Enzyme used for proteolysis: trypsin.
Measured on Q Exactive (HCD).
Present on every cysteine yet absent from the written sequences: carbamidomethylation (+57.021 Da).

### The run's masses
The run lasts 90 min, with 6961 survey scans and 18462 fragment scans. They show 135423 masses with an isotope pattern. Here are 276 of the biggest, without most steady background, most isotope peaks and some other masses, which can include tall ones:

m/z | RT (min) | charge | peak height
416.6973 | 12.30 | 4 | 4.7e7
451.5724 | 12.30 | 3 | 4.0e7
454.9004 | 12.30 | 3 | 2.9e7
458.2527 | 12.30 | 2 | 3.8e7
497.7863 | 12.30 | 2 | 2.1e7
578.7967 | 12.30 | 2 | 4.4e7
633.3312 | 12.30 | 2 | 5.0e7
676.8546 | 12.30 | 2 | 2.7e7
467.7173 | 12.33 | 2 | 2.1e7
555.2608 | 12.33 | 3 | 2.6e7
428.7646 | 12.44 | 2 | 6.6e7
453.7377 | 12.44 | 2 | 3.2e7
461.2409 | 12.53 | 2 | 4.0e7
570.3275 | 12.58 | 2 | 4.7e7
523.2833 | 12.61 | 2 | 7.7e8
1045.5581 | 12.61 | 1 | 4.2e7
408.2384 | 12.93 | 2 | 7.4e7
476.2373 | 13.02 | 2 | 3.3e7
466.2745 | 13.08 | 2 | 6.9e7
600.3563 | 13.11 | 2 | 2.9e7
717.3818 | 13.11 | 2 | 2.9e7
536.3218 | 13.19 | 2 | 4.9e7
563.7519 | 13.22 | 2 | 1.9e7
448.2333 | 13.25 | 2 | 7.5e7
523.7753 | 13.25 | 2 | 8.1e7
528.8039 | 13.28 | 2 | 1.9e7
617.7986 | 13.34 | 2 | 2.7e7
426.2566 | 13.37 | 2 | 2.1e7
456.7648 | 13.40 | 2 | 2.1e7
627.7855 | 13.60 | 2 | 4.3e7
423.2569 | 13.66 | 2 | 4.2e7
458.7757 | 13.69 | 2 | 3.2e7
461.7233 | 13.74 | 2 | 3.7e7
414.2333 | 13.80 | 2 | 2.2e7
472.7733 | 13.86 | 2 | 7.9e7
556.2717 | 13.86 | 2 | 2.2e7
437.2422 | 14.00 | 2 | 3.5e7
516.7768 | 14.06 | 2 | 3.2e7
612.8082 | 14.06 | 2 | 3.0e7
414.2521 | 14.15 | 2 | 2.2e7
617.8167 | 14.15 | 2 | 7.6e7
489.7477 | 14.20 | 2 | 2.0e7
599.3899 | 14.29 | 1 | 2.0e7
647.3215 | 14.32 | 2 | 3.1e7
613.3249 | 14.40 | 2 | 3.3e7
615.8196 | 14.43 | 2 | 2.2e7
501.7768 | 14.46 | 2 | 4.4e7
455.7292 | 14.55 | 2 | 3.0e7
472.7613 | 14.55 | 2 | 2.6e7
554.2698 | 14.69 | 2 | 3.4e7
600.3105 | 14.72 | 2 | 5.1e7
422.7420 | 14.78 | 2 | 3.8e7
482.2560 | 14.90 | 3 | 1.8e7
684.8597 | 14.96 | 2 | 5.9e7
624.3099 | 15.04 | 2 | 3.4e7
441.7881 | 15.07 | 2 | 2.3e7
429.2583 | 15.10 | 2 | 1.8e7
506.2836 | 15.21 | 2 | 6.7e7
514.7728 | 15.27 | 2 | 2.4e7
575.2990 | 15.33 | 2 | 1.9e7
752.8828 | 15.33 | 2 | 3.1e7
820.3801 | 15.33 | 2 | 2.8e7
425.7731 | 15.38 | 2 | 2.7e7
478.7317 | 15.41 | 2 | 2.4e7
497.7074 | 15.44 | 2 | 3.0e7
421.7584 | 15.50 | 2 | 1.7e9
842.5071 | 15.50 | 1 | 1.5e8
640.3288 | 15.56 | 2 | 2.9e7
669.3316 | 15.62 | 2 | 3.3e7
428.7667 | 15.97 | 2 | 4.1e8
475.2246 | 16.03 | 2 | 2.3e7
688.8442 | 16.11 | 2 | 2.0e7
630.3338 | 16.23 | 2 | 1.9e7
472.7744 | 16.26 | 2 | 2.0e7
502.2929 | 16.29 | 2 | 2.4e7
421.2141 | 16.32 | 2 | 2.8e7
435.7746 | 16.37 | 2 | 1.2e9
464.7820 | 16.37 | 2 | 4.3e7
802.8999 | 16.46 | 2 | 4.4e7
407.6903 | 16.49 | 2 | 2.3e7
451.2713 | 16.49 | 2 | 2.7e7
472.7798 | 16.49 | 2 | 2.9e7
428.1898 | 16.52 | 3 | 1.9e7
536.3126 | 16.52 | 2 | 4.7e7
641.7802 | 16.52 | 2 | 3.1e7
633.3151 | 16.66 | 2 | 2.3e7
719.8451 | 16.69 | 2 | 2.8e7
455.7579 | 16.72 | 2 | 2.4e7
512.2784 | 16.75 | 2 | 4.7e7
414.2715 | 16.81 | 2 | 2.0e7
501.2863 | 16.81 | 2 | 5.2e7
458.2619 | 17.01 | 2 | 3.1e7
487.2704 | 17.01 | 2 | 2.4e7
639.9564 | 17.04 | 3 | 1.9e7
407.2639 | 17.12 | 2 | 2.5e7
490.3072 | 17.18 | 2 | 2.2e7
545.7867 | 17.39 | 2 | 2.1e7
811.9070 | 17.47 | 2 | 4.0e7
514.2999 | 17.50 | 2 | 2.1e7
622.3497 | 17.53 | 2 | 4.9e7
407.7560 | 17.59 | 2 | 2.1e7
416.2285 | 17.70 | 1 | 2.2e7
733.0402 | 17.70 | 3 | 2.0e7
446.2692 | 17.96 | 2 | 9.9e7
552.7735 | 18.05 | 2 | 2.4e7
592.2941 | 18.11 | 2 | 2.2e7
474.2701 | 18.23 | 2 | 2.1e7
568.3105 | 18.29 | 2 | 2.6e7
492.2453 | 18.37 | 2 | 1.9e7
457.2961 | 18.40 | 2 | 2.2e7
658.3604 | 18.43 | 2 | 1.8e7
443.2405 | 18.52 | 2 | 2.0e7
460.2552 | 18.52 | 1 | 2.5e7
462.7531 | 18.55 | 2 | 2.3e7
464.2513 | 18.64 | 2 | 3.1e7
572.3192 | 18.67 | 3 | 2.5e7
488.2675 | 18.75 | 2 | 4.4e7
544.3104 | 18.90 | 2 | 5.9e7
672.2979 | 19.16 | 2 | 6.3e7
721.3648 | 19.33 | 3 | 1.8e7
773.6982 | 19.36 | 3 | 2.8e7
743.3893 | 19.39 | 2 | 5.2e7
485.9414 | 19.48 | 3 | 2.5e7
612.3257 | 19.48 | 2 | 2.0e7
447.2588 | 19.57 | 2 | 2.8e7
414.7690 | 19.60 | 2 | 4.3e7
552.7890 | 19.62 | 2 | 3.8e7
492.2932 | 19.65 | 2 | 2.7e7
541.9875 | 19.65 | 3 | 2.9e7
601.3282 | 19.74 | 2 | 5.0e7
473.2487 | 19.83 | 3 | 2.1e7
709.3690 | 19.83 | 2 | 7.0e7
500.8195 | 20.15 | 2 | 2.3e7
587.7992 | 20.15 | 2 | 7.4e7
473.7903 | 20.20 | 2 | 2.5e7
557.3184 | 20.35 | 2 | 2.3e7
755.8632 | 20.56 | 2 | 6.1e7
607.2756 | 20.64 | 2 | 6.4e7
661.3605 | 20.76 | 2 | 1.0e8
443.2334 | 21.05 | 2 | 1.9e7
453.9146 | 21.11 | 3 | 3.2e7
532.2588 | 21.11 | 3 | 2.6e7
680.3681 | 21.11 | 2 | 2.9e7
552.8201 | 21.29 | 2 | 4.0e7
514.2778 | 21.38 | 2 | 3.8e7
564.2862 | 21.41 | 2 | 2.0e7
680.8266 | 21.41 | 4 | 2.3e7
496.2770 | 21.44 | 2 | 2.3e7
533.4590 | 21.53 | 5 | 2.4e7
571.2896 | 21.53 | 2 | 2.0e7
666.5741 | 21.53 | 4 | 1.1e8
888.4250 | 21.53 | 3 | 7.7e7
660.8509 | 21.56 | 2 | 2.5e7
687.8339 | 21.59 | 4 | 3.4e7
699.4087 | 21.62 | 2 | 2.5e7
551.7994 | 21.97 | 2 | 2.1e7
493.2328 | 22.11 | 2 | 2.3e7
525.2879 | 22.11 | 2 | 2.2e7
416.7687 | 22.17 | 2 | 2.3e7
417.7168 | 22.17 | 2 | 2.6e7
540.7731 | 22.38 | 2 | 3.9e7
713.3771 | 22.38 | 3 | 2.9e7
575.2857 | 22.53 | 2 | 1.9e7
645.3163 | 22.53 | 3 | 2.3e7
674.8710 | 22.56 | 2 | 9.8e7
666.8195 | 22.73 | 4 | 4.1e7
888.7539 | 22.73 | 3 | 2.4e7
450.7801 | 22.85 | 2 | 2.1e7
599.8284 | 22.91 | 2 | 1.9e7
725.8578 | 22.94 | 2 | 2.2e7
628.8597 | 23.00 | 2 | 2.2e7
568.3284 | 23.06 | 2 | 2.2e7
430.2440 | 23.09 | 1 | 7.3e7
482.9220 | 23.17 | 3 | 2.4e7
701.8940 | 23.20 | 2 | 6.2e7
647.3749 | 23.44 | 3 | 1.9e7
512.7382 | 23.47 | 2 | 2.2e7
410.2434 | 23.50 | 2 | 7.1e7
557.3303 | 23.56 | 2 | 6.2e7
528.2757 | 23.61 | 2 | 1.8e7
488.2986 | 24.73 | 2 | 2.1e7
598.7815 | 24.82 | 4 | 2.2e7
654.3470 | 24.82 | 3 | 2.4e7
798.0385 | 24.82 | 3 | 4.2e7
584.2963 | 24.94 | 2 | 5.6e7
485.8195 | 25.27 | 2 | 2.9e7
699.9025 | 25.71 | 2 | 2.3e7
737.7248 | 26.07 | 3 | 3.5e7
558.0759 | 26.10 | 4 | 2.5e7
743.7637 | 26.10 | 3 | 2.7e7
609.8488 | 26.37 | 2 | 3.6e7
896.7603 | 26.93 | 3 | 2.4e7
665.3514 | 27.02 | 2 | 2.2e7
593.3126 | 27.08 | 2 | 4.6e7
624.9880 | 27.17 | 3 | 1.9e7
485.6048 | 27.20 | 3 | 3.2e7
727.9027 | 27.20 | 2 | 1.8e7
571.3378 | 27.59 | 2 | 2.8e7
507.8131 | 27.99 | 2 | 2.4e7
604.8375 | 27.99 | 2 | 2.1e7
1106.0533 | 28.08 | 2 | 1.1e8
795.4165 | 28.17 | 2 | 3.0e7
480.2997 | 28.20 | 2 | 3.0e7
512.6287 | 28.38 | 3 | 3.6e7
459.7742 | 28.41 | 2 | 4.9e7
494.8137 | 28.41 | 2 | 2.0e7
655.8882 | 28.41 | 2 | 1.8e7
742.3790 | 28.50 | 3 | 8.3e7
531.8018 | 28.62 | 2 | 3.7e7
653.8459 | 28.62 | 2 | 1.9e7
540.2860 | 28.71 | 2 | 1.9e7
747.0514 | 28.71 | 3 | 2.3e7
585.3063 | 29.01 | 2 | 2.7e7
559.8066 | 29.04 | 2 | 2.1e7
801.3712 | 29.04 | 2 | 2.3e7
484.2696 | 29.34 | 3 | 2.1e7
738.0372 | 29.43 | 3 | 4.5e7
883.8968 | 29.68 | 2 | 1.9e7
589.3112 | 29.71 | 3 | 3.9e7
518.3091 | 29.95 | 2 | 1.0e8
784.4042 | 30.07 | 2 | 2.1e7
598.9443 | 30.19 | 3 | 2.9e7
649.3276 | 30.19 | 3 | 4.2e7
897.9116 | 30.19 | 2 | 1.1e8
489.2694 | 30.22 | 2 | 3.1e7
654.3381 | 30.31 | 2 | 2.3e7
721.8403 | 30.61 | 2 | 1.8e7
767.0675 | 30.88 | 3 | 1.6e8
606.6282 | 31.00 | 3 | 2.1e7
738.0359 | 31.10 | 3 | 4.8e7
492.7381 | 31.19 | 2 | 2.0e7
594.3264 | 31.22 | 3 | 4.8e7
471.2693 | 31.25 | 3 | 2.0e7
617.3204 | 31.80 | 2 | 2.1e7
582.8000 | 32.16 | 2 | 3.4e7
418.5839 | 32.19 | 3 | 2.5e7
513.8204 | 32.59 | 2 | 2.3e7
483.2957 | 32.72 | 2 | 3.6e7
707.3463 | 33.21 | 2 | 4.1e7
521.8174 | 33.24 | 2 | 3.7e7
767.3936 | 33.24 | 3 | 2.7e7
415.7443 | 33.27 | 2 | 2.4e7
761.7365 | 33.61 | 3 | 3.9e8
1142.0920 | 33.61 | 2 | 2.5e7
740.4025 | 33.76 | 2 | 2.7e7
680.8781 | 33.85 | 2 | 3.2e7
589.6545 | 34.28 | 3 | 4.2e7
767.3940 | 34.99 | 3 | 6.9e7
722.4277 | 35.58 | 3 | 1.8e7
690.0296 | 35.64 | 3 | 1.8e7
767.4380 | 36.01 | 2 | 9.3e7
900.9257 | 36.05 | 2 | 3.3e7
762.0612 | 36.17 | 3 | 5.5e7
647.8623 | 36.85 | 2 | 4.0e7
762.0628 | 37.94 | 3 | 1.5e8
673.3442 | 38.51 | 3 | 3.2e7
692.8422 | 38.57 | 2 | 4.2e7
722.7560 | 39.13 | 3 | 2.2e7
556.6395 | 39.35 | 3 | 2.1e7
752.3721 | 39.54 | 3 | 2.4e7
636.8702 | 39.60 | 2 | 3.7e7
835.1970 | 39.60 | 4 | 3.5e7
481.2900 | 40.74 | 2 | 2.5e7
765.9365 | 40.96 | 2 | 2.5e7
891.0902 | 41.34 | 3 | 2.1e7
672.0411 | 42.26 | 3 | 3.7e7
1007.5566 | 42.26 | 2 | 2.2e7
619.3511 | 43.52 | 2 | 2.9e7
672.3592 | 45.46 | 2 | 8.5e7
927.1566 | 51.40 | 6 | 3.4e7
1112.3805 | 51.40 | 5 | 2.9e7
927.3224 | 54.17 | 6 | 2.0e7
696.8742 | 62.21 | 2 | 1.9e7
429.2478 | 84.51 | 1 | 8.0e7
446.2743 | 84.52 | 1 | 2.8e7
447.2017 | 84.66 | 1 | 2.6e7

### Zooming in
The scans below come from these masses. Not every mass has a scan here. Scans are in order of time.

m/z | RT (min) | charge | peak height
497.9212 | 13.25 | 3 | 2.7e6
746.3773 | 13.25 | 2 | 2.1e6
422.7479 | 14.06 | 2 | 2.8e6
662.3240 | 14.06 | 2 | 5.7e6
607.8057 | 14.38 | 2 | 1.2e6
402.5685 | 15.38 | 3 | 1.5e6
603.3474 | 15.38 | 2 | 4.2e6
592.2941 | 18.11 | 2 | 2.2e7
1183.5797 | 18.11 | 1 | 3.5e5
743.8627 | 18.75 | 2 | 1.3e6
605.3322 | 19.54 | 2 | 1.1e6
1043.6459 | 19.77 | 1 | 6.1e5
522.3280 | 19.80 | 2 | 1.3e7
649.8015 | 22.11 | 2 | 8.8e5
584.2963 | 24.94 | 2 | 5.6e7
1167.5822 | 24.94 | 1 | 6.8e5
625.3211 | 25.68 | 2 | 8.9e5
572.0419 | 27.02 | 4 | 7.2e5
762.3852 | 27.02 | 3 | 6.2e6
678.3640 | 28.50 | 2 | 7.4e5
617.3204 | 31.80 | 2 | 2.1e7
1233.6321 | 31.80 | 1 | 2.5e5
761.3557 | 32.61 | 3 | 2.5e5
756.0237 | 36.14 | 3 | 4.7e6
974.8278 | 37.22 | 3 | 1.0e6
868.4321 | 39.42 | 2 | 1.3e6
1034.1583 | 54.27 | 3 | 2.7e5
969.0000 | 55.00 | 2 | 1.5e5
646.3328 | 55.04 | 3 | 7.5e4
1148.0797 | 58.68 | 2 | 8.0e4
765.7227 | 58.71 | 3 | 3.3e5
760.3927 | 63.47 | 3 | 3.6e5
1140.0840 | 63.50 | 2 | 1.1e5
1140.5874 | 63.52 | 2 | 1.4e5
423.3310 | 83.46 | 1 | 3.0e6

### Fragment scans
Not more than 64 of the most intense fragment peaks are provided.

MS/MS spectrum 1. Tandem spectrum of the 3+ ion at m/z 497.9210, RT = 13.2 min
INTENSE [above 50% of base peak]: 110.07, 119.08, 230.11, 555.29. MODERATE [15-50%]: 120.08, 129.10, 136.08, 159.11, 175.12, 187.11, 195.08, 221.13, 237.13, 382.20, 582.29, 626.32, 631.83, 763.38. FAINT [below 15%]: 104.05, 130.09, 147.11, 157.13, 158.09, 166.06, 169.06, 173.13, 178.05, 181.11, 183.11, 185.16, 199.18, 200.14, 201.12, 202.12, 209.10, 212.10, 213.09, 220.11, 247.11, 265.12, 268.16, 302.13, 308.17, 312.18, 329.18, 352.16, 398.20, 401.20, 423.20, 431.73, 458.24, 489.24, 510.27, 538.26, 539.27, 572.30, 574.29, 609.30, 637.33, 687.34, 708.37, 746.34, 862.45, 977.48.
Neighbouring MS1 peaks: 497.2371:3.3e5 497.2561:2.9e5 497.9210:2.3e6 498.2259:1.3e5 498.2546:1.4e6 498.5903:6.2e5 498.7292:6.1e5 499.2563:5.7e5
Suggested sequence: TQVSVDVHAPGPER (90%)
Fragment assignments: 175.12 = y1 +R, 458.24 = y4 +GPE, 555.29 = y5 +P, 626.32 = y6 +A, 763.38 = y7 +H, 382.20 = y7++, 862.45 = y8 +V, 431.73 = y8++, 977.48 = y9 +D, 489.24 = y9++, 582.29 = y11++ +SV, 631.83 = y12++ +V, 230.11 = b2 +TQ, 329.18 = b3 +V, 158.09 = y1-NH3, 538.26 = y5-NH3, 609.30 = y6-NH3, 687.34 = y13-NH3++, 212.10 = b2-H2O, 213.09 = b2-NH3, 398.20 = b4-H2O, 202.12 = a2, 159.11 = int(VS-CO), 181.11 = int(HA-CO), 187.11 = int(VS), 209.10 = int(HA), 237.13 = int(VH), 302.13 = int(SVD), 308.17 = int(VHA), 352.16 = int(DVH), 401.20 = int(VSVD), 423.20 = int(DVHA), 110.07 = imm. H

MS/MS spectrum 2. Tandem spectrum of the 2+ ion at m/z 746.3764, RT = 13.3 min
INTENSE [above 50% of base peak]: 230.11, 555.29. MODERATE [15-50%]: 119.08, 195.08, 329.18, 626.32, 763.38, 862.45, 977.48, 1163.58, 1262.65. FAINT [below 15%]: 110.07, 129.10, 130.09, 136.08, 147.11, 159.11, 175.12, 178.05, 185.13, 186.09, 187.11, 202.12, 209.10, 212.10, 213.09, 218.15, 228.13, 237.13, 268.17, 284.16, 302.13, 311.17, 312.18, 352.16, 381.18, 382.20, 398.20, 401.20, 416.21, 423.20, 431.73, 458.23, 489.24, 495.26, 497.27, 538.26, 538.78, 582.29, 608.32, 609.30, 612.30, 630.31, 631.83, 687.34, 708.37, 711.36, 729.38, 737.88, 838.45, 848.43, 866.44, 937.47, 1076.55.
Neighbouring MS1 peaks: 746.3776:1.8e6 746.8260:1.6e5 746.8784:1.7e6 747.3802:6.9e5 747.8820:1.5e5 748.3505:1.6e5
The same neutral mass as scan 1, in a different charge state and at about the same time. Recurring here: scan 1's y7, y7++, y8, y8++, y9, y9++, y11++ and y12++.
Suggested sequence: TQVSVDVHAPGPER (90%)
Fragment assignments: 175.12 = y1 +R, 458.23 = y4 +GPE, 555.29 = y5 +P, 626.32 = y6 +A, 763.38 = y7 +H, 382.20 = y7++, 862.45 = y8 +V, 431.73 = y8++, 977.48 = y9 +D, 489.24 = y9++, 1076.55 = y10 +V, 538.78 = y10++, 1163.58 = y11 +S, 582.29 = y11++, 1262.65 = y12 +V, 631.83 = y12++, 230.11 = b2 +TQ, 329.18 = b3 +V, 416.21 = b4 +S, 630.31 = b6 +VD, 729.38 = b7 +V, 866.44 = b8 +H, 937.47 = b9 +A, 538.26 = y5-NH3, 608.32 = y6-H2O, 609.30 = y6-NH3, 687.34 = y13-NH3++, 212.10 = b2-H2O, 213.09 = b2-NH3, 311.17 = b3-H2O, 398.20 = b4-H2O, 497.27 = b5-H2O, 612.30 = b6-H2O, 711.36 = b7-H2O, 848.43 = b8-H2O, 202.12 = a2, 159.11 = int(VS-CO), 187.11 = int(VS), 209.10 = int(HA), 228.13 = int(QV), 237.13 = int(VH), 302.13 = int(SVD), 352.16 = int(DVH), 381.18 = int(PGPE), 401.20 = int(VSVD), 423.20 = int(DVHA), 110.07 = imm. H

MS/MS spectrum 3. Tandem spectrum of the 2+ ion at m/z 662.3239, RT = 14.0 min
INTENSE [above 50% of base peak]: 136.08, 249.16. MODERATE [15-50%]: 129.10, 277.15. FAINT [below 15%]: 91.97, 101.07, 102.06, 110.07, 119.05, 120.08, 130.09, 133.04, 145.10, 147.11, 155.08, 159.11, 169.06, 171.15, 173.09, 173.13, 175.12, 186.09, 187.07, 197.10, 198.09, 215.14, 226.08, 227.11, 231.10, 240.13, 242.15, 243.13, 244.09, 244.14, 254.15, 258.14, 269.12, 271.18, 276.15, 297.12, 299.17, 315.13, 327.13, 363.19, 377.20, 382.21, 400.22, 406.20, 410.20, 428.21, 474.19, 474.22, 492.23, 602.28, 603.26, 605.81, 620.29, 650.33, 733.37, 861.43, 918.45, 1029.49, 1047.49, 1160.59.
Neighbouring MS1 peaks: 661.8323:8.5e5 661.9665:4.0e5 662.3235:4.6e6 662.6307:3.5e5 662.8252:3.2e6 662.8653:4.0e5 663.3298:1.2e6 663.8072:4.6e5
Suggested sequence: YLEGGAIQDTEK (99%)
Fragment assignments: 147.11 = y1 +K, 276.15 = y2 +E, 377.20 = y3 +T, 492.23 = y4 +D, 620.29 = y5 +Q, 733.37 = y6 +I, 861.43 = y8 +GA, 918.45 = y9 +G, 1047.49 = y10 +E, 277.15 = b2 +YL, 406.20 = b3 +E, 129.10 = y1-H2O, 130.09 = y1-NH3, 258.14 = y2-H2O, 474.22 = y4-H2O, 602.28 = y5-H2O, 603.26 = y5-NH3, 1029.49 = y10-H2O, 249.16 = a2, 169.06 = int(EG-H2O), 186.09 = int(GGA), 187.07 = int(EG), 215.14 = int(LE-CO), 231.10 = int(TE), 242.15 = int(IQ), 243.13 = int(LE), 244.09 = int(QD), 299.17 = int(GGAI), 315.13 = int(EGGA), 428.21 = int(AIQD), 474.19 = int(QDTE), 101.07 = imm. Q, 102.06 = imm. E, 136.08 = imm. Y

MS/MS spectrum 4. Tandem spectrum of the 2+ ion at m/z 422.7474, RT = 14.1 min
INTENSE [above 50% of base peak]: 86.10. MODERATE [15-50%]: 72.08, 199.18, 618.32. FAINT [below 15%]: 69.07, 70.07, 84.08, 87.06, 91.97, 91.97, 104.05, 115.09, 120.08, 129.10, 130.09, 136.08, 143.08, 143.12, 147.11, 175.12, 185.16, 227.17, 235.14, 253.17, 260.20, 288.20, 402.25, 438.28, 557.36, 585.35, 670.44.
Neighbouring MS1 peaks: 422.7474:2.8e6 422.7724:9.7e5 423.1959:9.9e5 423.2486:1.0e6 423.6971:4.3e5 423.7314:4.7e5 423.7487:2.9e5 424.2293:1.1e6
Suggested sequence: LISENLR (55%)
Fragment assignments: 175.12 = y1 +R, 288.20 = y2 +L, 402.25 = y3 +N, 618.32 = y5 +SE, 227.17 = b2 +LI, 199.18 = a2, 86.10 = imm. L/I, 87.06 = imm. N

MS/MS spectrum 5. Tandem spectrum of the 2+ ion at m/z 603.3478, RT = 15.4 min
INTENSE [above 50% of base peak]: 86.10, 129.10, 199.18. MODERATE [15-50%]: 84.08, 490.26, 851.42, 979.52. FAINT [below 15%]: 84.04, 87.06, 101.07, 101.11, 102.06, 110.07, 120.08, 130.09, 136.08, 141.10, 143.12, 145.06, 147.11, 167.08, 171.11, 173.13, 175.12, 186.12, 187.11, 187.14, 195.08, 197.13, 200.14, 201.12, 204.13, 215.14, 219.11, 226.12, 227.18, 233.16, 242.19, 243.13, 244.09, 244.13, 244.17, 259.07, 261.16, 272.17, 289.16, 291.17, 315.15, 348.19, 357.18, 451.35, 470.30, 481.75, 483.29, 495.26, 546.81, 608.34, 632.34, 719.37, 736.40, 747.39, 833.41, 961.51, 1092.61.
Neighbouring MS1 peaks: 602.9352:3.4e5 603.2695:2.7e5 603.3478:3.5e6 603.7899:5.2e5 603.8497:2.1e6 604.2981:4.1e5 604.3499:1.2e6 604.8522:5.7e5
Suggested sequence: IIKDQLFGSGK (99%)
Fragment assignments: 147.11 = y1 +K, 204.13 = y2 +G, 291.17 = y3 +S, 348.19 = y4 +G, 495.26 = y5 +F, 608.34 = y6 +L, 736.40 = y7 +Q, 851.42 = y8 +D, 979.52 = y9 +K, 490.26 = y9++, 1092.61 = y10 +I, 546.81 = y10++, 227.18 = b2 +II, 470.30 = b4 +KD, 129.10 = y1-H2O, 130.09 = y1-NH3, 186.12 = y2-H2O, 187.11 = y2-NH3, 719.37 = y7-NH3, 833.41 = y8-H2O, 961.51 = y9-H2O, 481.75 = y9-NH3++, 199.18 = a2, 145.06 = int(GS), 233.16 = int(LF-CO), 242.19 = int(IK), 244.09 = int(DQ), 244.13 = int(KD), 261.16 = int(LF), 357.18 = int(DQL), 84.04 = imm. Q-NH3, 84.08 = imm. K-NH3, 86.10 = imm. L/I, 101.07 = imm. Q, 101.11 = imm. K, 120.08 = imm. F

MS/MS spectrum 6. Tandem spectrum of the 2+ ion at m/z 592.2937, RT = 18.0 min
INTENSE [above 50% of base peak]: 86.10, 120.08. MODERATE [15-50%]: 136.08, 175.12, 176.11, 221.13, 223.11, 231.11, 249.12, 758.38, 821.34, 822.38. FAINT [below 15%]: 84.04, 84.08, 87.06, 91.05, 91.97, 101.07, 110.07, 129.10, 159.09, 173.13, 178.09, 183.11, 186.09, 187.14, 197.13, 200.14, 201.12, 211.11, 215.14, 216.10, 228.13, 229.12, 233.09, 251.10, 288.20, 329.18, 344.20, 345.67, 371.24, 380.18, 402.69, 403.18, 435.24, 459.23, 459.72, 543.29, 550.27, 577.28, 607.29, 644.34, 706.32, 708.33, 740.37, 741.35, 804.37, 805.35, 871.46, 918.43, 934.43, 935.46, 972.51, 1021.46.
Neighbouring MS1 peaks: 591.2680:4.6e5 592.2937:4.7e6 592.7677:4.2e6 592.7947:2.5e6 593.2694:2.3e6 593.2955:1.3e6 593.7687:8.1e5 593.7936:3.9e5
Suggested sequence: FTINTGDM[+15.9949]IR (99%)
Fragment assignments: 175.12 = y1 +R, 288.20 = y2 +I, 435.24 = y3 +M[+15.9949], 550.27 = y4 +D, 607.29 = y5 +G, 708.33 = y6 +T, 822.38 = y7 +N, 935.46 = y8 +I, 249.12 = b2 +FT, 371.24 = y3-CH4SO, 543.29 = y5-CH4SO, 644.34 = y6-CH4SO, 345.67 = y6-H2O++, 758.38 = y7-CH4SO, 804.37 = y7-H2O, 805.35 = y7-NH3, 402.69 = y7-H2O++, 403.18 = y7-NH3++, 871.46 = y8-CH4SO, 918.43 = y8-NH3, 459.72 = y8-NH3++, 972.51 = y9-CH4SO, 231.11 = b2-H2O, 344.20 = b3-H2O, 221.13 = a2, 187.14 = int(TI-CO), 197.13 = int(TI-H2O), 200.14 = int(IN-CO), 215.14 = int(TI), 216.10 = int(NT), 228.13 = int(IN), 329.18 = int(TIN), 86.10 = imm. L/I, 87.06 = imm. N, 120.08 = imm. F

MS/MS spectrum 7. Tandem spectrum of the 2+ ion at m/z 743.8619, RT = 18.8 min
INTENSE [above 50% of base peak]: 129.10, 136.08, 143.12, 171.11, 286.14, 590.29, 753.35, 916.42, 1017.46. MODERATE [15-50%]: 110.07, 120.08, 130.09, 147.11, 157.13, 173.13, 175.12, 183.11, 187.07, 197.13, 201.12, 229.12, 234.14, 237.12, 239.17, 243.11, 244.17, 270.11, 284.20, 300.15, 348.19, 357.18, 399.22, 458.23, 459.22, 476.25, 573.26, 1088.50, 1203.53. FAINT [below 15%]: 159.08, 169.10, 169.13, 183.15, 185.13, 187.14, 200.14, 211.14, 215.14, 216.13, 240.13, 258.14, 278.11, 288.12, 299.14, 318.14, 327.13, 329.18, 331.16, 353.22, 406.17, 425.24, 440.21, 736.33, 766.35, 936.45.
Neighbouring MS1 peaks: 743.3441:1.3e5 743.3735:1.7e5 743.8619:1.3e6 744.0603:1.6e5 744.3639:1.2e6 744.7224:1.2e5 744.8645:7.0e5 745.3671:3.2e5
Suggested sequence: LGLDATYYNQNSK (99%)
Fragment assignments: 147.11 = y1 +K, 234.14 = y2 +S, 348.19 = y3 +N, 476.25 = y4 +Q, 590.29 = y5 +N, 753.35 = y6 +Y, 916.42 = y7 +Y, 1017.46 = y8 +T, 1088.50 = y9 +A, 1203.53 = y10 +D, 171.11 = b2 +LG, 284.20 = b3 +L, 399.22 = b4 +D, 129.10 = y1-H2O, 130.09 = y1-NH3, 216.13 = y2-H2O, 331.16 = y3-NH3, 458.23 = y4-H2O, 459.22 = y4-NH3, 573.26 = y5-NH3, 736.33 = y6-NH3, 143.12 = a2, 159.08 = int(DA-CO), 187.07 = int(DA), 201.12 = int(LD-CO), 229.12 = int(LD), 243.11 = int(NQ), 270.11 = int(DAT-H2O), 278.11 = int(YN), 286.14 = int(GLD), 288.12 = int(DAT), 299.14 = int(YY-CO), 300.15 = int(LDA), 327.13 = int(YY), 357.18 = int(GLDA), 406.17 = int(YNQ), 136.08 = imm. Y

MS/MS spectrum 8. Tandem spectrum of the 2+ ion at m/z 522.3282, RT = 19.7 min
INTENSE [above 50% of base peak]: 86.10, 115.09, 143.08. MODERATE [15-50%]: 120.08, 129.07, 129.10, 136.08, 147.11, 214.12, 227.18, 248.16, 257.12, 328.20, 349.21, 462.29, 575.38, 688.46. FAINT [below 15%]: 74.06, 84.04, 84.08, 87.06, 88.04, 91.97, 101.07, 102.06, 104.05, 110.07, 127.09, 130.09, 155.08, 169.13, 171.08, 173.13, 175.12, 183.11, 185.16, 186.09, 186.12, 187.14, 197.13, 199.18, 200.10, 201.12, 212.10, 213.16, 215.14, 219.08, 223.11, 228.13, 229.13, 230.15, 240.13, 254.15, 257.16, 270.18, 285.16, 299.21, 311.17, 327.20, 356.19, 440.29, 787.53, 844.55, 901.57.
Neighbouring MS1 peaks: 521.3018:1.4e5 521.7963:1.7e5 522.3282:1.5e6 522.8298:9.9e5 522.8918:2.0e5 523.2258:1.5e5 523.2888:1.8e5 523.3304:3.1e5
Suggested sequence: AAGGVILITTK (99%)
Fragment assignments: 147.11 = y1 +K, 248.16 = y2 +T, 349.21 = y3 +T, 462.29 = y4 +I, 575.38 = y5 +L, 688.46 = y6 +I, 787.53 = y7 +V, 844.55 = y8 +G, 901.57 = y9 +G, 143.08 = b2 +AA, 200.10 = b3 +G, 257.12 = b4 +G, 356.19 = b5 +V, 129.10 = y1-H2O, 130.09 = y1-NH3, 230.15 = y2-H2O, 115.09 = a2, 229.13 = a4, 328.20 = a5, 101.07 = int(AG-CO), 129.07 = int(AG), 185.16 = int(VI-CO), 186.09 = int(AGG), 187.14 = int(IT-CO), 197.13 = int(IT-H2O), 199.18 = int(IL-CO), 213.16 = int(VI), 214.12 = int(GGV), 215.14 = int(IT), 227.18 = int(IL), 270.18 = int(GVI), 285.16 = int(AGGV), 327.20 = int(GGVI), 74.06 = imm. T, 84.08 = imm. K-NH3, 86.10 = imm. L/I

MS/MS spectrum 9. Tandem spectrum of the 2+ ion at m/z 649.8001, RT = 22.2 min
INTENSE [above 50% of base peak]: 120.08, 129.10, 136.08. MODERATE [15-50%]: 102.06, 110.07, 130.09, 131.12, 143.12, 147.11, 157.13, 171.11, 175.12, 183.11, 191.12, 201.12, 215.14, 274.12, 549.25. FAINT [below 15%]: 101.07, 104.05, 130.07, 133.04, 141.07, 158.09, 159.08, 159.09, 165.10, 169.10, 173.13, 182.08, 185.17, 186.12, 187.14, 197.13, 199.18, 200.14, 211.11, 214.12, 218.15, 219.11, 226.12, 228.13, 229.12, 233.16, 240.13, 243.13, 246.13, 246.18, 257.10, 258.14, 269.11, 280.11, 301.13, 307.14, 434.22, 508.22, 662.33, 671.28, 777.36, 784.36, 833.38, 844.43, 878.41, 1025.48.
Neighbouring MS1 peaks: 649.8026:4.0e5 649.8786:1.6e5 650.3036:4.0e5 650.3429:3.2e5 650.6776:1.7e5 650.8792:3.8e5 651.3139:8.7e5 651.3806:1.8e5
Suggested sequence: LCFTDIN[+0.9840]GTEK (99%)
Fragment assignments: 147.11 = y1 +K, 434.22 = y4 +GTE, 549.25 = y5 +N[+0.9840], 662.33 = y6 +I, 777.36 = y7 +D, 878.41 = y8 +T, 1025.48 = y9 +F, 274.12 = b2 +LC, 129.10 = y1-H2O, 130.09 = y1-NH3, 258.14 = y2-H2O, 246.13 = a2, 102.06 = imm. E, 120.08 = imm. F, 133.04 = imm. C(cam)

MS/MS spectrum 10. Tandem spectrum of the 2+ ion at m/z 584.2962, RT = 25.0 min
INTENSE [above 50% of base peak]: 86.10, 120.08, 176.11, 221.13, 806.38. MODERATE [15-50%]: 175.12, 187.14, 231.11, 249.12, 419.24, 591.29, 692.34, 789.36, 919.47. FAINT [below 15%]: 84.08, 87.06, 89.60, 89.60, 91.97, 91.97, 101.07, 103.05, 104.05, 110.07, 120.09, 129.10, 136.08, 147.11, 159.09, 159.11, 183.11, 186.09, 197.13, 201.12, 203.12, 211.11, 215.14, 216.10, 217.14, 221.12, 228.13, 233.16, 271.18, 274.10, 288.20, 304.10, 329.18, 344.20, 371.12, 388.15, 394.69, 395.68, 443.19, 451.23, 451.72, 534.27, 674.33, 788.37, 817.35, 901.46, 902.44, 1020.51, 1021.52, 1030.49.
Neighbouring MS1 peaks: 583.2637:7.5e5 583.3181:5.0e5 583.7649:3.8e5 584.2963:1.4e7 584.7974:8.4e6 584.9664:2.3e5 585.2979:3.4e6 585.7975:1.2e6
Against scan 6, this peptide measures about 15.99 Da lighter. Recurring here: that scan's b2, y1 and y2. Moved by the same mass: scan 6's y3 to 419.24, y4 to 534.27, y5 to 591.29, y6 to 692.34, y7 to 806.38.
Suggested sequence: FTINTGDMIR (99%)
Fragment assignments: 175.12 = y1 +R, 288.20 = y2 +I, 419.24 = y3 +M, 534.27 = y4 +D, 591.29 = y5 +G, 692.34 = y6 +T, 806.38 = y7 +N, 919.47 = y8 +I, 1020.51 = y9 +T, 249.12 = b2 +FT, 271.18 = y2-NH3, 674.33 = y6-H2O, 788.37 = y7-H2O, 789.36 = y7-NH3, 394.69 = y7-H2O++, 901.46 = y8-H2O, 902.44 = y8-NH3, 451.23 = y8-H2O++, 451.72 = y8-NH3++, 231.11 = b2-H2O, 344.20 = b3-H2O, 221.13 = a2, 187.14 = int(TI-CO), 197.13 = int(TI-H2O), 215.14 = int(TI), 216.10 = int(NT), 228.13 = int(IN), 274.10 = int(TGD), 304.10 = int(GDM), 329.18 = int(TIN), 388.15 = int(NTGD), 86.10 = imm. L/I, 87.06 = imm. N, 104.05 = imm. M, 120.08 = imm. F, 1021.52 = y9 13C

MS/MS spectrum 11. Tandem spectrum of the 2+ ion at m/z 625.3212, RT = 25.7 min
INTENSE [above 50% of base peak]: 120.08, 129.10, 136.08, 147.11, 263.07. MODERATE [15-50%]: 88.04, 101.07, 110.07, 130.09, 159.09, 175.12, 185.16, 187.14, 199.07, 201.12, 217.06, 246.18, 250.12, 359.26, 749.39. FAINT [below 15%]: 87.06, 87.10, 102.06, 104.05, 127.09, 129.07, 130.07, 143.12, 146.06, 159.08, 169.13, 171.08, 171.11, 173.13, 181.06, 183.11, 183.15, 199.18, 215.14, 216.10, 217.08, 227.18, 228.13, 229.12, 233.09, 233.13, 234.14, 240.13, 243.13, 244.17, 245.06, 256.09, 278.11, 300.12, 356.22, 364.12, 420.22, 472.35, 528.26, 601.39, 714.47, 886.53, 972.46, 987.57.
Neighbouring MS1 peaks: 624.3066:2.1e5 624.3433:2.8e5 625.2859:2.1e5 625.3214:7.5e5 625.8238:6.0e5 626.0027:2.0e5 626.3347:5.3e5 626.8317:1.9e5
Suggested sequence: M[+15.9949]DTGDIEILVK (99%)
Fragment assignments: 147.11 = y1 +K, 246.18 = y2 +V, 359.26 = y3 +L, 472.35 = y4 +I, 601.39 = y5 +E, 714.47 = y6 +I, 886.53 = y8 +GD, 987.57 = y9 +T, 263.07 = b2 +M[+15.9949]D, 364.12 = b3 +T, 129.10 = y1-H2O, 130.09 = y1-NH3, 199.07 = b2-CH4SO, 245.06 = b2-H2O, 300.12 = b3-CH4SO, 356.22 = int(IEI), 88.04 = imm. D, 102.06 = imm. E, 104.05 = imm. M

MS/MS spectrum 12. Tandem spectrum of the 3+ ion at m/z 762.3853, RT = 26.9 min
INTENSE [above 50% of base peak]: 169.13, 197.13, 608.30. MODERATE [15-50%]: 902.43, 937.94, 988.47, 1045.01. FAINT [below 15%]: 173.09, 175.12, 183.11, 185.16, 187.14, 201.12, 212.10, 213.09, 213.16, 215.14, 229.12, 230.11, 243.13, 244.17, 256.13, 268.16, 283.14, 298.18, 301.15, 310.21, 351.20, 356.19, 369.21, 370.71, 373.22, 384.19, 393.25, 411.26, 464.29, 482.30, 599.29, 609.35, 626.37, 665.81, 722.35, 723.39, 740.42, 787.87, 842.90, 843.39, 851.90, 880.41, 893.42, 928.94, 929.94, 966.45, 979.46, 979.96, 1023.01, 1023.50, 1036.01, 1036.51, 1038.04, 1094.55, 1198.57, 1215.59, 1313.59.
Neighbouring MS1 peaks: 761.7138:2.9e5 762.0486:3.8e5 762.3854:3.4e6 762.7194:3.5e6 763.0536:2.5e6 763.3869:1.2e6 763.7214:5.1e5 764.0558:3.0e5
Suggested sequence: PVITATQMLDSMQENPRPTR (99%)
Fragment assignments: 175.12 = y1 +R, 373.22 = y3 +PT, 626.37 = y5 +PR, 740.42 = y6 +N, 370.71 = y6++, 1215.59 = y10, 608.30 = y10++, 665.81 = y11++ +D, 722.35 = y12++ +L, 787.87 = y13++ +M, 851.90 = y14++ +Q, 902.43 = y15++ +T, 937.94 = y16++ +A, 988.47 = y17++ +T, 1045.01 = y18++ +I, 1094.55 = y19++ +V, 197.13 = b2 +PV, 310.21 = b3 +I, 411.26 = b4 +T, 482.30 = b5 +A, 356.19 = y3-NH3, 609.35 = y5-NH3, 723.39 = y6-NH3, 1198.57 = y10-NH3, 599.29 = y10-H2O++, 1313.59 = y11-NH3, 842.90 = y14-H2O++, 843.39 = y14-NH3++, 893.42 = y15-H2O++, 928.94 = y16-H2O++, 979.46 = y17-H2O++, 979.96 = y17-NH3++, 1036.01 = y18-H2O++, 1036.51 = y18-NH3++, 393.25 = b4-H2O, 464.29 = b5-H2O, 169.13 = a2, 173.09 = int(TA), 185.16 = int(VI-CO), 187.14 = int(IT-CO), 201.12 = int(LD-CO), 212.10 = int(NP), 213.16 = int(VI), 215.14 = int(IT), 229.12 = int(LD), 230.11 = int(TQ), 283.14 = int(ATQ-H2O), 301.15 = int(ATQ)

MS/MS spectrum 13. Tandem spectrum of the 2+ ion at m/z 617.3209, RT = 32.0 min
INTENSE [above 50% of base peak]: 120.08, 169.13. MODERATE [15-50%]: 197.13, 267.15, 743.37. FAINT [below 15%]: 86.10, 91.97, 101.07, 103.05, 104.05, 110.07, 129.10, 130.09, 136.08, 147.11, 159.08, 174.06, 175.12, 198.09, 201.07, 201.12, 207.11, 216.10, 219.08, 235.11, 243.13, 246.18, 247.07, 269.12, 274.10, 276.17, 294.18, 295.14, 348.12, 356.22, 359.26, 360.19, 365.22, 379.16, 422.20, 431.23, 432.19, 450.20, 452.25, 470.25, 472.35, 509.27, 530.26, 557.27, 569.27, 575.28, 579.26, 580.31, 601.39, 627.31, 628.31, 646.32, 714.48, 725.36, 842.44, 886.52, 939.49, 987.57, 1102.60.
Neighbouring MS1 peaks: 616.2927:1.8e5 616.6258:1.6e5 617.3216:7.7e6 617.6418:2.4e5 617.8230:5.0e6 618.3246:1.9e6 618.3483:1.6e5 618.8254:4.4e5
Compared with scan 11, this peptide measures about 16.00 Da lighter. Recurring here: scan 11's y1, y2, y3, y4, y5, y6, y8 and y9. Moved by the same mass: scan 11's b2 to 247.07, b3 to 348.12.
Suggested sequence: MDTGDIEILVK (90%)
Fragment assignments: 147.11 = y1 +K, 246.18 = y2 +V, 359.26 = y3 +L, 472.35 = y4 +I, 601.39 = y5 +E, 714.48 = y6 +I, 886.52 = y8 +GD, 987.57 = y9 +T, 1102.60 = y10 +D, 247.07 = b2 +MD, 348.12 = b3 +T, 129.10 = y1-H2O, 130.09 = y1-NH3, 219.08 = a2, 86.10 = imm. L/I, 104.05 = imm. M

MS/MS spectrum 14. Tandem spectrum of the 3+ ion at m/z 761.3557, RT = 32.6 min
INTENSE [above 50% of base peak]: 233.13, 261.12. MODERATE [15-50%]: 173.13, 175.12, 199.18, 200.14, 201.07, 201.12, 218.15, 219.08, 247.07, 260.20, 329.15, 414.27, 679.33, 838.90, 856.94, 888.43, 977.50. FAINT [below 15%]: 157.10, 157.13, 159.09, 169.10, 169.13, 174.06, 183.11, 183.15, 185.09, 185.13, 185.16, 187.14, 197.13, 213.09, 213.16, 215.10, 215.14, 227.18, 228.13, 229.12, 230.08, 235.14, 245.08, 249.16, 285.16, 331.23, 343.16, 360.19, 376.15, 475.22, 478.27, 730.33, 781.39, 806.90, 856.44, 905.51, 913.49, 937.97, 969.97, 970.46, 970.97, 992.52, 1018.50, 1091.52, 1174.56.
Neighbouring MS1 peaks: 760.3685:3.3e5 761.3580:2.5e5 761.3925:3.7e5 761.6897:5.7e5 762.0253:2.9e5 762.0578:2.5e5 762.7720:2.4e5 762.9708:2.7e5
Suggested sequence: MDPYVDEFQDHGASLVM[+15.9949]IAK (90%)
Fragment assignments: 218.15 = y2 +AK, 331.23 = y3 +I, 478.27 = y4 +M[+15.9949], 905.51 = y9, 781.39 = y14++, 838.90 = y15++ +D, 888.43 = y16++ +V, 969.97 = y17++ +Y, 1018.50 = y18++ +P, 679.33 = y18+++, 247.07 = b2 +MD, 200.14 = y2-H2O, 201.12 = y2-NH3, 414.27 = y4-CH4SO, 806.90 = y15-CH4SO++, 856.44 = y16-CH4SO++, 937.97 = y17-CH4SO++, 219.08 = a2, 856.94 = y16-CH4SO++ 13C

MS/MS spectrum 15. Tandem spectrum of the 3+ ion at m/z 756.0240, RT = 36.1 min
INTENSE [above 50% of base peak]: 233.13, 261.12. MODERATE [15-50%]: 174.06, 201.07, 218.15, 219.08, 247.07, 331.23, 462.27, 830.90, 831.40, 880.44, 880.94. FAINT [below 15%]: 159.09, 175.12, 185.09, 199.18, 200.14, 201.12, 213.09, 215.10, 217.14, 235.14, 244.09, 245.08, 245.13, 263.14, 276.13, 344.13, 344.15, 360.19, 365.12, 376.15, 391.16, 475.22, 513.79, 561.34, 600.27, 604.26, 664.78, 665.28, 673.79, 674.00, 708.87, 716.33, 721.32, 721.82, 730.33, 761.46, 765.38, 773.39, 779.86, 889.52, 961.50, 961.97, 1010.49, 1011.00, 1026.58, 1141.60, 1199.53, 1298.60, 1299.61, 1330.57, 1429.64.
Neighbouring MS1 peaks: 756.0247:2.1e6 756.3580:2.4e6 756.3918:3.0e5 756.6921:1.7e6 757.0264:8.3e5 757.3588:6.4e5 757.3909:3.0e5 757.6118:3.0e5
Against scan 14, this peptide measures about 16.00 Da lighter. Recurring here: scan 14's b2, y2 and y3. Shifted by that mass, divided by the ion's charge: that scan's y4 to 462.27, y9 to 889.52, y14++ to 773.39, y15++ to 830.90, y16++ to 880.44.
Suggested sequence: MDPYVDEFQDHGASLVMIAK (99%)
Fragment assignments: 218.15 = y2 +AK, 331.23 = y3 +I, 462.27 = y4 +M, 561.34 = y5 +V, 761.46 = y7 +SL, 889.52 = y9 +GA, 1026.58 = y10 +H, 513.79 = y10++, 1141.60 = y11 +D, 708.87 = y13++ +FQ, 773.39 = y14++ +E, 830.90 = y15++ +D, 880.44 = y16++ +V, 961.97 = y17++ +Y, 1010.49 = y18++ +P, 674.00 = y18+++, 247.07 = b2 +MD, 344.13 = b3 +P, 200.14 = y2-H2O, 201.12 = y2-NH3, 219.08 = a2, 344.15 = int(VDE), 360.19 = int(PYV), 376.15 = int(DPY), 391.16 = int(FQD), 475.22 = int(DPYV), 604.26 = int(PYVDE), 831.40 = y15++ 13C, 880.94 = y16++ 13C, 1011.00 = y18++ 13C

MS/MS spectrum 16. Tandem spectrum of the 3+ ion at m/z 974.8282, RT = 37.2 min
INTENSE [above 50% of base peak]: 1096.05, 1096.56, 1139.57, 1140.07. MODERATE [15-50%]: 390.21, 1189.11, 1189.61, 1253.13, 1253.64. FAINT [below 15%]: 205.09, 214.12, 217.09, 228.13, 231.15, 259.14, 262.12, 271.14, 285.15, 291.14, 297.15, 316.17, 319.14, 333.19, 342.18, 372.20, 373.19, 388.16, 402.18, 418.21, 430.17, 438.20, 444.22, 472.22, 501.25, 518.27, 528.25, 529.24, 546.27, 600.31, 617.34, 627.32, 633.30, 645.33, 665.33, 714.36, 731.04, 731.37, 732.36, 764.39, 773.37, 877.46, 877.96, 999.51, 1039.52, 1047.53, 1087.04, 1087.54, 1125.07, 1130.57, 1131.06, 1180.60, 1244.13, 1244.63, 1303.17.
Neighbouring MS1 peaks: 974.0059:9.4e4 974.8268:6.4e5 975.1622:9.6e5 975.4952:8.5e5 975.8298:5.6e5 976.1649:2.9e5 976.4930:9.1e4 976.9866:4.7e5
Suggested sequence: GFGGVQVSPPNENIVVTNPSRPWWER (45%) or GFGGVQVSPPNENLVVTNPSRPWWER (45%)
These differ only by I and L, which have the same mass.
Fragment assignments for the first candidate: 773.37 = y5, 714.36 = y11++, 877.46 = y14++ +NIV, 1047.53 = y17++ +PNE, 1096.05 = y18++ +P, 1139.57 = y19++ +S, 1189.11 = y20++ +V, 1253.13 = y21++ +Q, 205.09 = b2 +GF, 262.12 = b3 +G, 319.14 = b4 +G, 418.21 = b5 +V, 546.27 = b6 +Q, 645.33 = b7 +V, 732.36 = b8 +S, 1087.04 = y18-H2O++, 1087.54 = y18-NH3++, 1130.57 = y19-H2O++, 1131.06 = y19-NH3++, 1180.60 = y20-NH3++, 1244.13 = y21-H2O++, 1244.63 = y21-NH3++, 528.25 = b6-H2O, 529.24 = b6-NH3, 627.32 = b7-H2O, 390.21 = a5, 518.27 = a6, 617.34 = a7, 342.18 = int(GGVQ), 438.20 = int(PPNE), 665.33 = int(PPNENI), 877.96 = y14++ 13C, 1096.56 = y18++ 13C, 1140.07 = y19++ 13C, 1189.61 = y20++ 13C, 1253.64 = y21++ 13C

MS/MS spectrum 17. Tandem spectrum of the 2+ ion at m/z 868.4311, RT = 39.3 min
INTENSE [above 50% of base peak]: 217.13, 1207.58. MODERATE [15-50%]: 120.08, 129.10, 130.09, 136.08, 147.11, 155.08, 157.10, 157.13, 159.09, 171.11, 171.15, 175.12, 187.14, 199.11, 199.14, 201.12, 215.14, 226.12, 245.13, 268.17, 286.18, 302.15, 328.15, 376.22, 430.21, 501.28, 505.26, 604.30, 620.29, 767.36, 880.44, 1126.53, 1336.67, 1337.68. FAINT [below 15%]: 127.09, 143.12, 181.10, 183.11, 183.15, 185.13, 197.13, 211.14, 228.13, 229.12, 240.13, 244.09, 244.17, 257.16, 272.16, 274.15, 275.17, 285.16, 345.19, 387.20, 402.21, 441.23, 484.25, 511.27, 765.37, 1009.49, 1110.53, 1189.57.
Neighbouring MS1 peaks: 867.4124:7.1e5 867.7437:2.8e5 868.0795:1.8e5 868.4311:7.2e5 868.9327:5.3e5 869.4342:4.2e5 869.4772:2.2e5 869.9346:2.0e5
Suggested sequence: VGAGPFPTELFDETGAK (99%)
Fragment assignments: 147.11 = y1 +K, 275.17 = y3 +GA, 376.22 = y4 +T, 505.26 = y5 +E, 620.29 = y6 +D, 767.36 = y7 +F, 880.44 = y8 +L, 1009.49 = y9 +E, 1110.53 = y10 +T, 1207.58 = y11 +P, 604.30 = y11++, 157.10 = b2 +VG, 228.13 = b3 +A, 285.16 = b4 +G, 130.09 = y1-NH3, 201.12 = y2-NH3, 257.16 = y3-H2O, 1189.57 = y11-H2O, 511.27 = b6-H2O, 129.10 = a2, 226.12 = int(AGP), 302.15 = int(GPF), 328.15 = int(PTE), 441.23 = int(PTEL), 120.08 = imm. F

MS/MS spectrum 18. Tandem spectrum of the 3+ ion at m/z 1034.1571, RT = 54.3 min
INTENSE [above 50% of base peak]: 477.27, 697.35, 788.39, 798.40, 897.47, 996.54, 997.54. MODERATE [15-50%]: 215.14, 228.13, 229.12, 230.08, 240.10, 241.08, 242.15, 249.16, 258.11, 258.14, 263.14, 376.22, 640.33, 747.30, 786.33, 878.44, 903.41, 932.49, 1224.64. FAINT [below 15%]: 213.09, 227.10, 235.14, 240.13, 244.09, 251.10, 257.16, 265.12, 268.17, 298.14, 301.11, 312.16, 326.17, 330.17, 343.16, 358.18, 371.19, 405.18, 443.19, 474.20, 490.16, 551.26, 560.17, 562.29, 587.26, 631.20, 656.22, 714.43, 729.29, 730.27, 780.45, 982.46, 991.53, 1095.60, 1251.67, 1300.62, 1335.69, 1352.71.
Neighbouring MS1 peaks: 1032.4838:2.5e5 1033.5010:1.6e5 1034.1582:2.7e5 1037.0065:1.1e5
Suggested sequence: ASDNMEVTLQEDANDLQEVVVTGYTTQK with an M+2 precursor (80%) or ASDNMEVTLQEDAN[+0.9840]DLQEVVVTGYTTQK with an M+1 precursor (5%)
A deamidated peptide is hard to tell from a heavier isotope of the unmodified one.
Fragment assignments for the first candidate: 376.22 = y3 +TQK, 477.27 = y4 +T, 640.33 = y5 +Y, 697.35 = y6 +G, 798.40 = y7 +T, 897.47 = y8 +V, 996.54 = y9 +V, 1095.60 = y10 +V, 1224.64 = y11 +E, 1352.71 = y12 +Q, 747.30 = b7, 257.16 = y2-H2O, 258.14 = y2-NH3, 312.16 = y5-NH3++, 631.20 = b6-NH3, 729.29 = b7-H2O, 730.27 = b7-NH3, 215.14 = int(TL), 229.12 = int(EV), 230.08 = int(DN), 240.10 = int(QE-H2O), 242.15 = int(LQ), 258.11 = int(QE), 265.12 = int(YT), 301.11 = int(DAN), 330.17 = int(EVT), 343.16 = int(NDL), 371.19 = int(LQE), 474.20 = int(NMEV), 490.16 = int(DNME), 997.54 = y9 13C

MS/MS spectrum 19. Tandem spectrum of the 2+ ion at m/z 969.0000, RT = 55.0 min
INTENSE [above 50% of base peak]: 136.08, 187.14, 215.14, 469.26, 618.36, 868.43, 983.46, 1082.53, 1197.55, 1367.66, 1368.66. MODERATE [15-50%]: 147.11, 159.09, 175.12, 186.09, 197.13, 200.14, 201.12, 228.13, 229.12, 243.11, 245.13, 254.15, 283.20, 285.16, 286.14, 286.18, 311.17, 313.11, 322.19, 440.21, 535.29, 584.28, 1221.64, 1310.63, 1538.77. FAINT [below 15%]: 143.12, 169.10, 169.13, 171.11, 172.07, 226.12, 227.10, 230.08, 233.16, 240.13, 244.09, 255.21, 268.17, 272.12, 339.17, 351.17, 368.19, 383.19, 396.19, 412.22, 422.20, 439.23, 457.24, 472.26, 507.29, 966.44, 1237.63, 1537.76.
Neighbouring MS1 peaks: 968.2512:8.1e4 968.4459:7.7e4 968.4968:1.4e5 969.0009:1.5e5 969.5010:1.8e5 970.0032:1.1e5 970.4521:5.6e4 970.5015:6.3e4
Suggested sequence: TLANGLGIDVN[+0.9840]GNLDFFR (99%)
Fragment assignments: 175.12 = y1 +R, 322.19 = y2 +F, 469.26 = y3 +F, 584.28 = y4 +D, 868.43 = y7 +GNL, 983.46 = y8 +N[+0.9840], 1082.53 = y9 +V, 1197.55 = y10 +D, 1310.63 = y11 +I, 1367.66 = y12 +G, 1537.76 = y14 +GL, 215.14 = b2 +TL, 286.18 = b3 +A, 457.24 = b5 +NG, 966.44 = y8-NH3, 197.13 = b2-H2O, 268.17 = b3-H2O, 383.19 = b4-NH3, 439.23 = b5-H2O, 440.21 = b5-NH3, 187.14 = a2, 143.12 = int(GL-CO), 171.11 = int(GL), 172.07 = int(NG), 186.09 = int(AN), 200.14 = int(NL-CO), 201.12 = int(ID-CO), 228.13 = int(NL), 229.12 = int(ID), 243.11 = int(ANG), 272.12 = int(VN[+0.9840]G), 285.16 = int(NGL), 286.14 = int(GID), 1368.66 = y12 13C, 1538.77 = y14 13C

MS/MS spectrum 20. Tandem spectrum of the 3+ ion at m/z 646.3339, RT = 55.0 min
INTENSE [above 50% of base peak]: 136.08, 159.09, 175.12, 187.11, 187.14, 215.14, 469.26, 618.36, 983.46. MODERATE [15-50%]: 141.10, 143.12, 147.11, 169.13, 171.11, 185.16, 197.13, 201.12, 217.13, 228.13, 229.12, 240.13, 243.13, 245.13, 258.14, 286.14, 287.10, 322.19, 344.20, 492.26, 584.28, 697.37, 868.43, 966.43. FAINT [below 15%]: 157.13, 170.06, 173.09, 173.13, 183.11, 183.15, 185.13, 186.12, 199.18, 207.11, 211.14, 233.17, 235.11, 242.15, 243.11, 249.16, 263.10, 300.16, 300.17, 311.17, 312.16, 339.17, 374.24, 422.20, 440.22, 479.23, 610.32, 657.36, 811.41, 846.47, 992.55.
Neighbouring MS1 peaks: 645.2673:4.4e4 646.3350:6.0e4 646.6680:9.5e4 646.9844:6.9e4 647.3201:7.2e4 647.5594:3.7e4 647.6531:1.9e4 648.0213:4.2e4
Same neutral mass as scan 19, at another charge and at about the same time. Recurring here: scan 19's b2, y1, y2, y3, y4, y7 and y8.
Suggested sequence: TLANGLGIDVN[+0.9840]GNLDFFR (90%)
Fragment assignments: 175.12 = y1 +R, 322.19 = y2 +F, 469.26 = y3 +F, 584.28 = y4 +D, 697.37 = y5 +L, 811.41 = y6 +N, 868.43 = y7 +G, 983.46 = y8 +N[+0.9840], 215.14 = b2 +TL, 966.43 = y8-NH3, 197.13 = b2-H2O, 440.22 = b5-NH3, 610.32 = b7-NH3, 187.14 = a2, 228.13 = int(GLG), 243.11 = int(ANG), 286.14 = int(GID), 287.10 = int(N[+0.9840]GN)

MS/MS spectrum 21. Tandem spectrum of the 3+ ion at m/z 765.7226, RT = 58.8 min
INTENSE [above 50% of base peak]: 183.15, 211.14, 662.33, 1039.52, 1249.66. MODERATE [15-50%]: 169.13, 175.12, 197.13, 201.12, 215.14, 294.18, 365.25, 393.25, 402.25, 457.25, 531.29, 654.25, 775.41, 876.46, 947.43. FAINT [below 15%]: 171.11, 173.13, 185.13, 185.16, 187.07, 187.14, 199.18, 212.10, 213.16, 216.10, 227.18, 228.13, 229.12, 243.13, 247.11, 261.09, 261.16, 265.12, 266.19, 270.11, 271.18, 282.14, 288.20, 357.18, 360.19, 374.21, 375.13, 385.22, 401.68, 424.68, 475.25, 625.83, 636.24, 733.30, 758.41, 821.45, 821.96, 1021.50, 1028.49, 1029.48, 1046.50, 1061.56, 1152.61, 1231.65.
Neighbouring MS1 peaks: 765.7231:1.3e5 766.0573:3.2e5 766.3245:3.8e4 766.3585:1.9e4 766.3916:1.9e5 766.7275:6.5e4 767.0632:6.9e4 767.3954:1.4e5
Suggested sequence: GSM[+15.9949]FNTPPVVPIYTLMENLR (99%)
Fragment assignments: 175.12 = y1 +R, 288.20 = y2 +L, 402.25 = y3 +N, 531.29 = y4 +E, 662.33 = y5 +M, 775.41 = y6 +L, 876.46 = y7 +T, 1039.52 = y8 +Y, 1152.61 = y9 +I, 1249.66 = y10 +P, 821.45 = y14++, 654.25 = b6, 947.43 = b9 +PPV, 1046.50 = b10 +V, 271.18 = y2-NH3, 385.22 = y3-NH3, 1021.50 = y8-H2O, 1231.65 = y10-H2O, 636.24 = b6-H2O, 733.30 = b7-H2O, 1028.49 = b10-H2O, 169.13 = int(PV-CO), 183.15 = int(PI-CO), 187.14 = int(TL-CO), 197.13 = int(PV), 211.14 = int(PI), 215.14 = int(TL), 216.10 = int(NT), 228.13 = int(NL), 247.11 = int(YT-H2O), 261.09 = int(ME), 265.12 = int(YT), 294.18 = int(PPV), 357.18 = int(ENL), 374.21 = int(PIY), 375.13 = int(MEN), 393.25 = int(PPVV), 475.25 = int(PIYT), 821.96 = y14++ 13C

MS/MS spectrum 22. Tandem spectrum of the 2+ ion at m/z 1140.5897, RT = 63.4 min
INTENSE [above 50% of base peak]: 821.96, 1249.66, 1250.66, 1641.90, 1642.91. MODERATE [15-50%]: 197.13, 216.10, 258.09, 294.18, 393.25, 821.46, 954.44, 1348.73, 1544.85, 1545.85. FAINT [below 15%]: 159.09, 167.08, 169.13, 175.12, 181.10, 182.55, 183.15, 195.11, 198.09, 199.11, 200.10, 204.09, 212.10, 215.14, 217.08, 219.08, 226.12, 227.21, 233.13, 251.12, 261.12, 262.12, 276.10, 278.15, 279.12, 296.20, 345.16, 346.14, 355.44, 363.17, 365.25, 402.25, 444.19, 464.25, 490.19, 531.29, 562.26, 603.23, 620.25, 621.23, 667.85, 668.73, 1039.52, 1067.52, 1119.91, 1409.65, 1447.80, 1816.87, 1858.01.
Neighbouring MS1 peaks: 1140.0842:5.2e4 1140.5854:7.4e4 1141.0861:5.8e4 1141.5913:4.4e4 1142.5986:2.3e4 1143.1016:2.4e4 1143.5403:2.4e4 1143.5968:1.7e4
Suggested sequence: GSMFNTPPVVPIYTLMENLR with an M+1 precursor (99%)
Fragment assignments: 175.12 = y1 +R, 402.25 = y3 +NL, 531.29 = y4 +E, 1039.52 = y8, 1249.66 = y10 +PI, 1348.73 = y11 +V, 1447.80 = y12 +V, 1544.85 = y13 +P, 1641.90 = y14 +P, 821.46 = y14++, 276.10 = b3 +GSM, 258.09 = b3-H2O, 620.25 = b6-H2O, 621.23 = b6-NH3, 294.18 = int(PPV), 296.20 = int(PVV), 345.16 = int(FNT-H2O), 363.17 = int(FNT), 393.25 = int(PPVV), 821.96 = y14++ 13C, 1250.66 = y10 13C, 1545.85 = y13 13C, 1642.91 = y14 13C

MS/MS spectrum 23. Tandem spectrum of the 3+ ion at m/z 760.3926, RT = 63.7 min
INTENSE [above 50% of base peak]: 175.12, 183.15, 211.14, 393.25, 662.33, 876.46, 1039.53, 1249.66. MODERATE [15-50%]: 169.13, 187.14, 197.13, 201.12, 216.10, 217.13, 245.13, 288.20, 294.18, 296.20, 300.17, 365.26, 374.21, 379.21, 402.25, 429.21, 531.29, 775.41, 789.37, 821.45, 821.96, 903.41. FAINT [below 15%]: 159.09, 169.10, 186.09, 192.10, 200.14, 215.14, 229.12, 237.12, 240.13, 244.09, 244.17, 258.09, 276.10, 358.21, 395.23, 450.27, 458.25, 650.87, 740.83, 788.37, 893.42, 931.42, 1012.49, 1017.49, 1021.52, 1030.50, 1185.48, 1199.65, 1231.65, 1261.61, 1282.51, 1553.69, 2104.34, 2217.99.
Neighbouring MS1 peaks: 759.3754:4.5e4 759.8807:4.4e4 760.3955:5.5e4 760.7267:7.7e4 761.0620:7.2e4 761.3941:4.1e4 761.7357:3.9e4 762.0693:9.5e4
Compared with scan 21, this peptide measures about 15.99 Da lighter. Recurring here: that scan's y3, y4, y5, y6, y7, y8, y10 and y14++. Shifted by that mass: that scan's b9 to 931.42, b10 to 1030.50.
Suggested sequence: GSMFNTPPVVPIYTLMENLR (99%)
Fragment assignments: 175.12 = y1 +R, 288.20 = y2 +L, 402.25 = y3 +N, 531.29 = y4 +E, 662.33 = y5 +M, 775.41 = y6 +L, 876.46 = y7 +T, 1039.53 = y8 +Y, 1249.66 = y10 +PI, 821.45 = y14++, 276.10 = b3 +GSM, 931.42 = b9, 1030.50 = b10 +V, 379.21 = y6-H2O++, 1021.52 = y8-H2O, 1231.65 = y10-H2O, 258.09 = b3-H2O, 1012.49 = b10-H2O, 169.13 = int(PV-CO), 183.15 = int(PI-CO), 187.14 = int(TL-CO), 197.13 = int(PV), 211.14 = int(PI), 215.14 = int(TL), 216.10 = int(NT), 244.09 = int(EN), 294.18 = int(PPV), 296.20 = int(PVV), 374.21 = int(PIY), 393.25 = int(PPVV), 395.23 = int(TPPV), 821.96 = y14++ 13C

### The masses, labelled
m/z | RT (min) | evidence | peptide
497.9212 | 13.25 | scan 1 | TQVSVDVHAPGPER
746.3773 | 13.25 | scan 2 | TQVSVDVHAPGPER
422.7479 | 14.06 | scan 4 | LISENLR (uncertain)
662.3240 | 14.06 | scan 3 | YLEGGAIQDTEK
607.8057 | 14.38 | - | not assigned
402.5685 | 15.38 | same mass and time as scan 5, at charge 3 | IIKDQLFGSGK
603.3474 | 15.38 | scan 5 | IIKDQLFGSGK
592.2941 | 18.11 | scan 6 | FTINTGDM[+15.9949]IR
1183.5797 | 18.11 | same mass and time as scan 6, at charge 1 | FTINTGDM[+15.9949]IR
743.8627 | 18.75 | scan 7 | LGLDATYYNQNSK
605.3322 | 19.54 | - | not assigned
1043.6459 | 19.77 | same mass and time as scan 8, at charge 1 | AAGGVILITTK
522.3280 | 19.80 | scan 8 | AAGGVILITTK
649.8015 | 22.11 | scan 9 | LCFTDIN[+0.9840]GTEK
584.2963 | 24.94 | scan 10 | FTINTGDMIR
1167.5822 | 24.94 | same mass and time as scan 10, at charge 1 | FTINTGDMIR
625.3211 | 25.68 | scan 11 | M[+15.9949]DTGDIEILVK
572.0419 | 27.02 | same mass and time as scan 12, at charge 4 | PVITATQMLDSMQENPRPTR
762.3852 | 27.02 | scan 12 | PVITATQMLDSMQENPRPTR
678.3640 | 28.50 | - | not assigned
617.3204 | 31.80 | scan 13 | MDTGDIEILVK
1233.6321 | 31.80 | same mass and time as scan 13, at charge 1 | MDTGDIEILVK
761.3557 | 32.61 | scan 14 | MDPYVDEFQDHGASLVM[+15.9949]IAK
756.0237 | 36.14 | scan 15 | MDPYVDEFQDHGASLVMIAK
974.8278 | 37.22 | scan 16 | GFGGVQVSPPNENIVVTNPSRPWWER (I or L uncertain)
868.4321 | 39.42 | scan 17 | VGAGPFPTELFDETGAK
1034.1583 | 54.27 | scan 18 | ASDNMEVTLQEDANDLQEVVVTGYTTQK with an M+2 precursor (uncertain)
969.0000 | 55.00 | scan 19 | TLANGLGIDVN[+0.9840]GNLDFFR
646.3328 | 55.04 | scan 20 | TLANGLGIDVN[+0.9840]GNLDFFR
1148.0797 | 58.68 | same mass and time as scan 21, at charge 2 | GSM[+15.9949]FNTPPVVPIYTLMENLR
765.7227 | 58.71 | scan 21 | GSM[+15.9949]FNTPPVVPIYTLMENLR
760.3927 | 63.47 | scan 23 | GSMFNTPPVVPIYTLMENLR
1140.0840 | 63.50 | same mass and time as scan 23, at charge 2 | GSMFNTPPVVPIYTLMENLR
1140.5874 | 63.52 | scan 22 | GSMFNTPPVVPIYTLMENLR with an M+1 precursor
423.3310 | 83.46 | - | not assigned